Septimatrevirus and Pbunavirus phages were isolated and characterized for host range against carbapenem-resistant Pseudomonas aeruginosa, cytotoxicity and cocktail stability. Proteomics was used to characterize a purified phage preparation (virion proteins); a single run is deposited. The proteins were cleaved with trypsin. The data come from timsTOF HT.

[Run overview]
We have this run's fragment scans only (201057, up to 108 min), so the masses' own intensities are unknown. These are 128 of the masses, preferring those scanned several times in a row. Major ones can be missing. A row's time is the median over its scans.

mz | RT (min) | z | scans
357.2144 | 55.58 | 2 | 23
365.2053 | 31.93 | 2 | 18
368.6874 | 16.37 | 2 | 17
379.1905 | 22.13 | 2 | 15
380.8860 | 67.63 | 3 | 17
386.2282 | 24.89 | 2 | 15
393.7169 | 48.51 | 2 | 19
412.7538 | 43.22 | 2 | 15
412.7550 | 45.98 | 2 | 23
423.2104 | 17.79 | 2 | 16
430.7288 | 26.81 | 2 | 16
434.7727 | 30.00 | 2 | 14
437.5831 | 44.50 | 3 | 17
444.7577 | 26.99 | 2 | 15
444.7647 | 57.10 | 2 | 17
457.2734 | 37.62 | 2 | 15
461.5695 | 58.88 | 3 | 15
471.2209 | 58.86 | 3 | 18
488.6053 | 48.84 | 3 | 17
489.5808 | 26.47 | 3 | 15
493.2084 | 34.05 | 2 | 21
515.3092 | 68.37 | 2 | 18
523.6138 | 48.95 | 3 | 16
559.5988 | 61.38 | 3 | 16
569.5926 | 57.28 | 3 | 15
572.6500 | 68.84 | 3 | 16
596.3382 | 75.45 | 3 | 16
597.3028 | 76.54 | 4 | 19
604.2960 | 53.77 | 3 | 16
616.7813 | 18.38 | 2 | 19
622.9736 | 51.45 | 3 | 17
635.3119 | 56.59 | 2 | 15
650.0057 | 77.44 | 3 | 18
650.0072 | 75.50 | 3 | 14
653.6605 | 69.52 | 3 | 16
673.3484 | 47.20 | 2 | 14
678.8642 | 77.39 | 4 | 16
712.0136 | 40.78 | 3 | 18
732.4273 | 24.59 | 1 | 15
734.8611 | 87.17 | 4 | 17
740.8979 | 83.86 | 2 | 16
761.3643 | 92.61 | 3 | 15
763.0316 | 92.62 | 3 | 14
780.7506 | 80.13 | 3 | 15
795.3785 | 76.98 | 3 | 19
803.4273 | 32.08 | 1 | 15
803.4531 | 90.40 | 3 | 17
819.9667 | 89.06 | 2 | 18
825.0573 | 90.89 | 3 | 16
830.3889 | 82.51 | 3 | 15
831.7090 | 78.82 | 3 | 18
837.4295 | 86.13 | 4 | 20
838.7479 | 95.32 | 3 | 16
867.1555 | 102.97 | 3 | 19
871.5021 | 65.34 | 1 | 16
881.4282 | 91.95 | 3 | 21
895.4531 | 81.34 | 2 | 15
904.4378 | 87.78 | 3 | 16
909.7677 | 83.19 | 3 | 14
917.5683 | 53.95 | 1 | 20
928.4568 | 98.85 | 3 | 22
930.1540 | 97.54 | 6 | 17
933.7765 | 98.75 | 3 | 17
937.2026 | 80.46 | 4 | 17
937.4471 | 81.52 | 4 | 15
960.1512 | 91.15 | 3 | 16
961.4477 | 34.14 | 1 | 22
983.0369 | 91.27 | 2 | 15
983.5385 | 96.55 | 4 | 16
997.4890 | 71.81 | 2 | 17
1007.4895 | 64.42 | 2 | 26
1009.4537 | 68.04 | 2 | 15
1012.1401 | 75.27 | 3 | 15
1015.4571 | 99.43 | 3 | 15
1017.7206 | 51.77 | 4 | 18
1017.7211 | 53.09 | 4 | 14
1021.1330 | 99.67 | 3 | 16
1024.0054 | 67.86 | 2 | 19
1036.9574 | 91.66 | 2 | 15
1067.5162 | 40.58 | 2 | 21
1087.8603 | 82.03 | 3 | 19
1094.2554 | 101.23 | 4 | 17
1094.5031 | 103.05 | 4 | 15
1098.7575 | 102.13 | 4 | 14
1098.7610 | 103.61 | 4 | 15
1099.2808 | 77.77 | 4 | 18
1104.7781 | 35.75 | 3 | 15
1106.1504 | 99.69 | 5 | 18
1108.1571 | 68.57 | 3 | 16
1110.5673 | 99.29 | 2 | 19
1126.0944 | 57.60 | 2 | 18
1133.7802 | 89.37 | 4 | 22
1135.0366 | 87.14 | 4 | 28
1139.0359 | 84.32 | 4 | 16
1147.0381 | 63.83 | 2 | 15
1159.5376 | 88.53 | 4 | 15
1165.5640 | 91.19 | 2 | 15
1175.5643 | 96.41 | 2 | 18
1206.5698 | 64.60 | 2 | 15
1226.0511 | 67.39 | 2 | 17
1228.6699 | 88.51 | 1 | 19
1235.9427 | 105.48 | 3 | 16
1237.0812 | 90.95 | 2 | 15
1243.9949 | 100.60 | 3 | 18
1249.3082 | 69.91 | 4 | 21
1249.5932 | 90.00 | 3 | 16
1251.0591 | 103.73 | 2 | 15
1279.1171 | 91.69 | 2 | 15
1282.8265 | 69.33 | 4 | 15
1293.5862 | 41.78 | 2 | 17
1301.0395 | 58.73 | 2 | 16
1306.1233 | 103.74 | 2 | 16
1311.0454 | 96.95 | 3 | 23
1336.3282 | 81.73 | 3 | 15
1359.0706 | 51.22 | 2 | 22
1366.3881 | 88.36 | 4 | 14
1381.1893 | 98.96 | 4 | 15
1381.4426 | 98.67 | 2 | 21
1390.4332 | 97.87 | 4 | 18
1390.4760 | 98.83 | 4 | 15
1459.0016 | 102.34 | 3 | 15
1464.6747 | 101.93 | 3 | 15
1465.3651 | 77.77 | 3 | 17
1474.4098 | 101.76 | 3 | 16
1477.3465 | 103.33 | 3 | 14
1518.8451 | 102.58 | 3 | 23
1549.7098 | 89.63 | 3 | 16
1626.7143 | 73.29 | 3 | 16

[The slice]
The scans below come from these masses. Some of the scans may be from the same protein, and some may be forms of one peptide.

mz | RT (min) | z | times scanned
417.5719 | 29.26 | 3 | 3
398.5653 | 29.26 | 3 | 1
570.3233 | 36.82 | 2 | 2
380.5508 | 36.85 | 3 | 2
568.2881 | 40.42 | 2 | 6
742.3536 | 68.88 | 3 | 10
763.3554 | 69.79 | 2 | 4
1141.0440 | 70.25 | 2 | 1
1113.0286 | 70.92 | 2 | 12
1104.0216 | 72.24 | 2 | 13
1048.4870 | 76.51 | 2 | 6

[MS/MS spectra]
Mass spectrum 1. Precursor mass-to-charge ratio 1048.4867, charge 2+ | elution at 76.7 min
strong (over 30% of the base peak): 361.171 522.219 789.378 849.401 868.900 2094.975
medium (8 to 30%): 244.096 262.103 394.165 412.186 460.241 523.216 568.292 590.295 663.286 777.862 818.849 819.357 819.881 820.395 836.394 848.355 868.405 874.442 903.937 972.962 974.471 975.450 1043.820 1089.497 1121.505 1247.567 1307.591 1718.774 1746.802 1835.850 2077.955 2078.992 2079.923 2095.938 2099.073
Hits: {"YTEQPGIWNGTPYEVVQD": "99%"}
Assignments: y2-18 (244.096), y2 (262.103), y3 (361.171), b3 (394.165), y4 (460.241), b4 (522.219), b7 (789.378), y7 (849.401), b8 (975.450), b9 (1089.497), y10 (1121.505), b11 (1247.567), y11 (1307.591), b15-17 (1718.774)

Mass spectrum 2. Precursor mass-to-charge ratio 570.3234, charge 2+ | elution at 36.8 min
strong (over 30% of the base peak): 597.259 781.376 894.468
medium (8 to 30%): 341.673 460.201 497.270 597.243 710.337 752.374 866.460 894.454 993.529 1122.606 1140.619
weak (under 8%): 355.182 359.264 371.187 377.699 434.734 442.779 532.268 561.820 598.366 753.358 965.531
Hits: {"MRGN[Deamidated]HIALVK": "95%"}
Assignments: y3 (359.264), b4 (460.201), b9^2 (497.270), b5 (597.259), b6 (710.337), b7 (781.376), b8 (894.468), a9 (965.531), b9 (993.529)

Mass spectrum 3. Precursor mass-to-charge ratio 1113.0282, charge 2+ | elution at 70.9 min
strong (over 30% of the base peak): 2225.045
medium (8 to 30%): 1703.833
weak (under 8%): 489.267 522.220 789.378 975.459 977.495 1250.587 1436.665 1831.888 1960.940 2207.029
Compared with scan 1, the neutral mass is about 129.08 Da heavier. Recurring here: that scan's b4, b7 and b8. Moved by the same mass: that scan's y10 to 1250.587 (y11 here), y11 to 1436.665 (y12 here).
Hits: {"YTEQPGIWN[Deamidated]GTPYEVVQDK": "85%", "other": "15%"}
Assignments: y4 (489.267), b4 (522.220), b7 (789.378), b8 (975.459), y8 (977.495), y11 (1250.587), y12 (1436.665), y15 (1703.833), y16 (1831.888), y17 (1960.940), p (2225.045)

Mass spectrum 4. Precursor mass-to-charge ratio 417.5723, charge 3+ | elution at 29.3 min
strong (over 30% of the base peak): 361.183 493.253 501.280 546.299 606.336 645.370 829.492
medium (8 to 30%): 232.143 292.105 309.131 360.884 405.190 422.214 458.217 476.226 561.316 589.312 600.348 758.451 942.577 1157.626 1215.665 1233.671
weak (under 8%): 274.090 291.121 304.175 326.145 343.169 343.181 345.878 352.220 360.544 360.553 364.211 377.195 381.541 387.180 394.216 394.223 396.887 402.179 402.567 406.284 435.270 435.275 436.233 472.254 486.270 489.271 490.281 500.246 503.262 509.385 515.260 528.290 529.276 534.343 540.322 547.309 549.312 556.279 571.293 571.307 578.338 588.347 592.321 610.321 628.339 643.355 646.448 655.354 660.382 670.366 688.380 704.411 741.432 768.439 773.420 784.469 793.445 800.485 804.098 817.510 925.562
Hits: {"GNHIALVK[Carbamidomethyl]EGR": "75%", "other": "25%"}
Assignments: y2 (232.143), b3-18 (291.121), b3-17 (292.105), b3 (309.131), y3-18 (343.169), y3 (361.183), a4 (394.223), b4-17 (405.190), b4 (422.214), internal HIAL (435.270), internal NHIA (436.233), b5-17 (476.226), b5 (493.253), b9-18^2 (501.280), y4-18 (528.290), y4-17 (529.276), y9^2 (540.322), y4 (546.299), a6 (578.338), b6-17 (589.312), b6 (606.336), y5-17 (628.339), y5 (645.370), b7-17 (688.380), y6-17 (741.432), y6 (758.451), y7 (829.492), y8 (942.577)

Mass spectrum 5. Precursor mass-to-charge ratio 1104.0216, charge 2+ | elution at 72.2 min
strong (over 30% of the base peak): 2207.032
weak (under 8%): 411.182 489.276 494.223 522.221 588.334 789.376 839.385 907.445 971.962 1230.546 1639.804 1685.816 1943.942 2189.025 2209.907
Hits: {"YTEQPGIWN[Ammonia-loss]GTPYEVVQDK": "35%", "other": "65%"}
Assignments: a4 (494.223), b4 (522.221), y5 (588.334), b7 (789.376), y16^2 (907.445), y17^2 (971.962), b11 (1230.546), y15 (1685.816), p (2207.032)

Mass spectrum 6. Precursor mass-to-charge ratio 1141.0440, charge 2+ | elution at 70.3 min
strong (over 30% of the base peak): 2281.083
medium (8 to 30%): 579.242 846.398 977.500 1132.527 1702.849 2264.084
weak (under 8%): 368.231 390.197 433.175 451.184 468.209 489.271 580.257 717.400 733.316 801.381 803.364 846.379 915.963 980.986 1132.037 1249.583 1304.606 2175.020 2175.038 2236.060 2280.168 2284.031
Hits: {"[Carbamidomethyl]-YTEQPGIWNGTPYEVVQDK": "35%", "other": "65%"}
Assignments: y3 (390.197), b3-18 (433.175), b3 (451.184), y4 (489.271), b4 (579.242), b6 (733.316), b7 (846.398), y16^2 (915.963), y8 (977.500), p-18^2 (1132.037), p-17^2 (1132.527), y11 (1249.583), b11 (1304.606), y15 (1702.849), p (2281.083)

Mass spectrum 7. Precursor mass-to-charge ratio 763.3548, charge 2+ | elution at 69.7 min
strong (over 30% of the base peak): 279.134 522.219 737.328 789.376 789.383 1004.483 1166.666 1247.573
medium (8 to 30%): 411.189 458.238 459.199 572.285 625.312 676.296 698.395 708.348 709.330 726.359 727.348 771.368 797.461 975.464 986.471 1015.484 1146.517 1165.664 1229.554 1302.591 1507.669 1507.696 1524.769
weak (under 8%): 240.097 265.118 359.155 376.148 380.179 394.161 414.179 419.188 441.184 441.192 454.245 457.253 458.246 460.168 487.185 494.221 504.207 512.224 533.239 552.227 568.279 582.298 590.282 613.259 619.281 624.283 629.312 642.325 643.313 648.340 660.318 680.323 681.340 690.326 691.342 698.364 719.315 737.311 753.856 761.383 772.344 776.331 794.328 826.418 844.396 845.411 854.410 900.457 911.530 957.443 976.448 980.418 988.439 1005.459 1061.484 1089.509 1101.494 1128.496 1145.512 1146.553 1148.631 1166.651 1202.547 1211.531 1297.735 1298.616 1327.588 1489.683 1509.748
Relative to scan 1, the neutral mass is about 570.26 Da lighter. Shared peaks include that scan's b3, b4, b7, b8, b9 and b11. Moved by the same mass: scan 1's y7 to 279.134 (y2 here), y11 to 737.328 (y6 here).
Hits: {"YTEQPGIWNGTPY": "99%"}
Assignments: b2 (265.118), y2 (279.134), internal TEQ (359.155), b3-18 (376.148), y3 (380.179), b3 (394.161), y4-18 (419.188), internal PGIW (454.245), internal WNGT (459.199), b4-18 (504.207), b4 (522.219), y5-18 (533.239), b5 (619.281), internal PGIWNG (625.312), b6 (676.296), y6-18 (719.315), y6 (737.328), a7 (761.383), b7-18 (771.368), b7-17 (772.344), b7 (789.376), b8-18 (957.443), b8 (975.464), y9-18 (986.471), y9 (1004.483), b9 (1089.509), b10-18 (1128.496), b10 (1146.517), b11-18 (1229.554), b11 (1247.573), b12-17 (1327.588)

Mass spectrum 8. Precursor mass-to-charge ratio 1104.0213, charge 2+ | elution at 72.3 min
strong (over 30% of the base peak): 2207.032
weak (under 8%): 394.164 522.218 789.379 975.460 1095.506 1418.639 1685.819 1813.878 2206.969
Hits: {"YTEQPGIWN[Ammonia-loss]GTPYEVVQDK": "25%", "YTEQPGIWNGTPYEVVQ[Ammonia-loss]DK": "10%", "other": "65%"}
Positional isomers that this scan does not fully resolve.
Assignments (top candidate): b3 (394.164), b4 (522.218), b7 (789.379), b8 (975.460), p-17^2 (1095.506), y15 (1685.819), y16 (1813.878), p (2207.032)

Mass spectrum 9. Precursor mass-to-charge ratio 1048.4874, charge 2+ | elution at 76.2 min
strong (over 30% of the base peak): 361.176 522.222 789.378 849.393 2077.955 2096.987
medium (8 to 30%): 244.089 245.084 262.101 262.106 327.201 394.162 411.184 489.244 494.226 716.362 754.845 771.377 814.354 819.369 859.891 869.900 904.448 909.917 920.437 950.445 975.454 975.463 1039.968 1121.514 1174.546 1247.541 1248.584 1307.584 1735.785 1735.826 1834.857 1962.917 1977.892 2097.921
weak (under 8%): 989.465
The same precursor as scan 1 and at about the same time. The peaks in common include that scan's b4, b7, b8, y2, y3, y7, y10 and y11.
Hits: {"YTEQPGIWNGTPYEVVQD": "99%"}
Assignments: y2-18 (244.089), y2 (262.101), internal VVQ (327.201), y3 (361.176), b3 (394.162), a4 (494.226), b4 (522.222), internal PYEVVQ (716.362), b7-18 (771.377), b7 (789.378), y7 (849.393), y8 (950.445), b8 (975.454), y9-18 (989.465), p-17^2 (1039.968), y10 (1121.514), y11 (1307.584), b15 (1735.785), b16 (1834.857), b17 (1962.917)

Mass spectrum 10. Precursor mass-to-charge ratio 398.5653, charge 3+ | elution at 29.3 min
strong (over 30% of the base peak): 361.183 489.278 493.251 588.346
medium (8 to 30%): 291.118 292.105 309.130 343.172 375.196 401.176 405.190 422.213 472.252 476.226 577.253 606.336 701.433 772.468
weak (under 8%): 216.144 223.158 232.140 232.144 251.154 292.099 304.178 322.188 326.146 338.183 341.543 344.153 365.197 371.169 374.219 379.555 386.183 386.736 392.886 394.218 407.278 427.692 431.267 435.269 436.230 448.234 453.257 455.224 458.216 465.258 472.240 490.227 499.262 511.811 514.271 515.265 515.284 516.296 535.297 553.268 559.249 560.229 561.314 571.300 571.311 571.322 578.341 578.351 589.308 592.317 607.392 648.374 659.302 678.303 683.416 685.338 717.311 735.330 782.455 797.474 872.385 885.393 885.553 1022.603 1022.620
Hits: {"GNHIALVKEGR": "99%"}
Assignments: y2 (232.140), b3-18 (291.118), b3-17 (292.105), b3 (309.130), internal HIA (322.188), y9^3 (341.543), y3-18 (343.172), y3-17 (344.153), y3 (361.183), y10^3 (379.555), y7^2 (386.736), p-17^3 (392.886), a4 (394.218), b4-17 (405.190), b4 (422.213), internal HIAL (435.269), internal NHIA (436.230), a5 (465.258), y4-17 (472.252), b5-17 (476.226), y4 (489.278), b5 (493.251), y9^2 (511.811), y5-17 (571.322), a6 (578.341), y5 (588.346), b6-17 (589.308), b6 (606.336), y6-18 (683.416), y6 (701.433), y7 (772.468), y8 (885.553), y9 (1022.603)

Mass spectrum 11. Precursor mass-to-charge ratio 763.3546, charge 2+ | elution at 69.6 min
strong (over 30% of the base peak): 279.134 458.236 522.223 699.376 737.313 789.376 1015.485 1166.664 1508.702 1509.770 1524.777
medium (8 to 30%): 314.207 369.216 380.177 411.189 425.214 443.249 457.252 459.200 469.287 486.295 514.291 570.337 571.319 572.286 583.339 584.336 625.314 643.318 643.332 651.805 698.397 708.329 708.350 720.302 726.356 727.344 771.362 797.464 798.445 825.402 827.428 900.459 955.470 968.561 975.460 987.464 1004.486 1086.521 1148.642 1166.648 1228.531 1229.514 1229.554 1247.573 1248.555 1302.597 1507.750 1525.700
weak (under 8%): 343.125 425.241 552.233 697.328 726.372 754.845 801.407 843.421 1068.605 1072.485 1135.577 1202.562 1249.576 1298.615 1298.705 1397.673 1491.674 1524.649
Same precursor as scan 7 and at about the same time. Shared peaks include that scan's b4, b7, b8, b11, y2, y3, y6 and y9.
Hits: {"YTEQPGIWNGTPY": "85%", "other": "15%"}
Assignments: y2 (279.134), y3 (380.177), internal WNGT (459.200), b4 (522.223), internal PGIWNG (625.314), y6-17 (720.302), y6 (737.313), p-17^2 (754.845), b7-18 (771.362), b7 (789.376), b8 (975.460), y9-17 (987.464), y9 (1004.486), b9-17 (1072.485), b11-18 (1229.554), b11 (1247.573), p (1525.700)

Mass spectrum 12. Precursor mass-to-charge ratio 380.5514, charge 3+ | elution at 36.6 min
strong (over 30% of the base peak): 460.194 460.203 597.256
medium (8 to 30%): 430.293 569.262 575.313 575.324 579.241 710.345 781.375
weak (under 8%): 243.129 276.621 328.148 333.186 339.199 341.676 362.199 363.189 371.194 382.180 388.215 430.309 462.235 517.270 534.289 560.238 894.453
Same neutral mass as scan 2, at another charge and at about the same time. Shared peaks include that scan's b4, b5, b6, b7 and b8.
Hits: {"MRGN[Deamidated]HIALVK": "95%"}
Assignments: b3-17 (328.148), b7-18^2 (382.180), y4 (430.309), b4 (460.194), a5 (569.262), b5-18 (579.241), b5 (597.256), b6 (710.345), b7 (781.375), b8 (894.453)

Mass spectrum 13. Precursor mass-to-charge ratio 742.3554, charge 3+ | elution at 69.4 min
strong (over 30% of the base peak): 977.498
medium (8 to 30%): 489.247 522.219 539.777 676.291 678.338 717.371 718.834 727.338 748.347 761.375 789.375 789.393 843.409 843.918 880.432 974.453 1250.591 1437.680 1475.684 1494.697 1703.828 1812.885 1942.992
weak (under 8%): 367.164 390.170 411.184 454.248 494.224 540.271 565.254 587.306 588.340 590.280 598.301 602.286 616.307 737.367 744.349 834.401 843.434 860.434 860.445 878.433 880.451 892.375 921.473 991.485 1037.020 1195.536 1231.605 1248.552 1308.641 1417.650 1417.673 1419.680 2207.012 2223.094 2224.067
Same neutral mass as scan 3, in a different charge state, but 2 min earlier. Shared peaks include that scan's b4, b7, y8, y11 and y15.
Hits: {"YTEQPGIWN[Deamidated]GTPYEVVQDK": "95%"}
Assignments: internal PGIW (454.248), y8^2 (489.247), a4 (494.224), b4 (522.219), y9^2 (539.777), y5 (588.340), b6 (676.291), y6 (717.371), y12^2 (718.834), b7 (789.375), y15-18^2 (843.409), y15-17^2 (843.918), y7 (880.432), y8 (977.498), b11 (1248.552), y11 (1250.591), y15 (1703.828)

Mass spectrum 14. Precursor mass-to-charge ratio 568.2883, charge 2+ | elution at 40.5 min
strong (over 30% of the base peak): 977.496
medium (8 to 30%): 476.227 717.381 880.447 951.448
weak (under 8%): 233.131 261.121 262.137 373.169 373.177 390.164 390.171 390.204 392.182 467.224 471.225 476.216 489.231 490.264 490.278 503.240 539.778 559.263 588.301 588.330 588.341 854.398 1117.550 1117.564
Against scan 13, the neutral mass is about 1089.48 Da lighter. Recurring here: scan 13's y5, y6, y7, y8 and y9^2.
Hits: {"GTPYEVVQDK": "99%"}
Assignments: y2 (262.137), y3-17 (373.169), y3 (390.204), internal YEV (392.182), y9^2 (539.778), internal PYEVV (588.301), y5 (588.330), y6 (717.381), y7 (880.447), y8 (977.496)

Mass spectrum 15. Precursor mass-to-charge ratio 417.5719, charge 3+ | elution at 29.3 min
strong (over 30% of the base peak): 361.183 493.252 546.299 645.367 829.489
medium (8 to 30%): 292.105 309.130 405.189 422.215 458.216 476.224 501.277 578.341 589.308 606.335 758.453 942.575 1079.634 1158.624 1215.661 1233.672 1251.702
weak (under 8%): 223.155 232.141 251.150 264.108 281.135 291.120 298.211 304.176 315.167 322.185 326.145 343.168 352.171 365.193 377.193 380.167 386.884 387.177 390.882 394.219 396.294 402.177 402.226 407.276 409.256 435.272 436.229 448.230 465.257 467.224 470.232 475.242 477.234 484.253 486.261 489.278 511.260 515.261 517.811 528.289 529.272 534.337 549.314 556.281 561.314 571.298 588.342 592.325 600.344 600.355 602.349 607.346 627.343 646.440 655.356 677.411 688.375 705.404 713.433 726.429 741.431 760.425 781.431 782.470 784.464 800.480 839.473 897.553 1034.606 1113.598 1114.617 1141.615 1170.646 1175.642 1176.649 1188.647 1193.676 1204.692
Against scan 10, the neutral mass is about 57.02 Da heavier. Shared peaks include scan 10's b3, b4, b5, b6, y2 and y3. Moved by the same mass: that scan's y4 to 546.299, y5 to 645.367, y6 to 758.453, y7 to 829.489, y8 to 942.575.
Hits: {"GNHIALVK[Carbamidomethyl]EGR": "75%", "other": "25%"}
Assignments: internal HI-28 (223.155), y2 (232.141), internal HI (251.150), a3 (281.135), b3-18 (291.120), b3-17 (292.105), internal IAL (298.211), b3 (309.130), internal K[Carbamidomethyl]E (315.167), internal HIA (322.185), y3-18 (343.168), y3 (361.183), internal NHI (365.193), a4 (394.219), b4-17 (405.189), b4 (422.215), internal HIAL (435.272), internal NHIA (436.229), a5 (465.257), b5-18 (475.242), b5-17 (476.224), b5 (493.252), b9-18^2 (501.277), y4-18 (528.289), y4-17 (529.272), y4 (546.299), a6 (578.341), y10-18^2 (588.342), b6-17 (589.308), b6 (606.335), y5 (645.367), a7 (677.411), b7-17 (688.375), b7 (705.404), y6-17 (741.431), y6 (758.453), y7 (829.489), y8 (942.575), y9 (1079.634), y10-17 (1176.649), y10 (1193.676)

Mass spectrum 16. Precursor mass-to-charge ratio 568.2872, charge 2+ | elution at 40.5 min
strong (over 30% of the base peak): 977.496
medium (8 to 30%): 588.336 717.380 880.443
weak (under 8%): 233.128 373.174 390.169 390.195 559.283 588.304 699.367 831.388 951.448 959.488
The same precursor as scan 14 and at about the same time. Shared peaks include that scan's y3, y5, y6, y7 and y8.
Hits: {"GTPYEVVQDK": "99%"}
Assignments: y3-17 (373.174), internal PYE (390.169), y3 (390.195), p-18^2 (559.283), internal PYEVV (588.304), y5 (588.336), y6-18 (699.367), y6 (717.380), y7 (880.443), y8-18 (959.488), y8 (977.496)

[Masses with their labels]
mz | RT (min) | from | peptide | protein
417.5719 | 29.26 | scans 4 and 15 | GNHIALVK[Carbamidomethyl]EGR (uncertain) | Virion protein (A0A6M4B745), if the peptide is right
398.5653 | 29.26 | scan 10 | GNHIALVKEGR | Virion protein (A0A6M4B745)
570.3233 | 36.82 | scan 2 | MRGN[Deamidated]HIALVK | Virion protein (A0A6M4B745)
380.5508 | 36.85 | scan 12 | MRGN[Deamidated]HIALVK | Virion protein (A0A6M4B745)
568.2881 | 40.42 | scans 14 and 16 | GTPYEVVQDK | Virion protein (A0A6M4B745)
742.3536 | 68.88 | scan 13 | YTEQPGIWN[Deamidated]GTPYEVVQDK | Virion protein (A0A6M4B745)
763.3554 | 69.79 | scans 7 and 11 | YTEQPGIWNGTPY | Virion protein (A0A6M4B745)
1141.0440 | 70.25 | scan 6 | [Carbamidomethyl]-YTEQPGIWNGTPYEVVQDK (only a guess) | Virion protein (A0A6M4B745), if the peptide is right
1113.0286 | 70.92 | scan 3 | YTEQPGIWN[Deamidated]GTPYEVVQDK | Virion protein (A0A6M4B745)
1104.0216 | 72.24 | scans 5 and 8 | YTEQPGIWN[Ammonia-loss]GTPYEVVQDK (only a guess) | Virion protein (A0A6M4B745), if the peptide is right
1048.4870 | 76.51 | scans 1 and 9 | YTEQPGIWNGTPYEVVQD | Virion protein (A0A6M4B745)

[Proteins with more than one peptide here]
- Scans 1, 2, 3, 7, 9, 10, 11, 12, 13, 14 and 16: 6 peptides of Virion protein (A0A6M4B745, Pseudomonas phage Epa15). These scans cover residues 136-167 of its 477 residues. Scans 4, 5, 6, 8 and 15 may belong here too.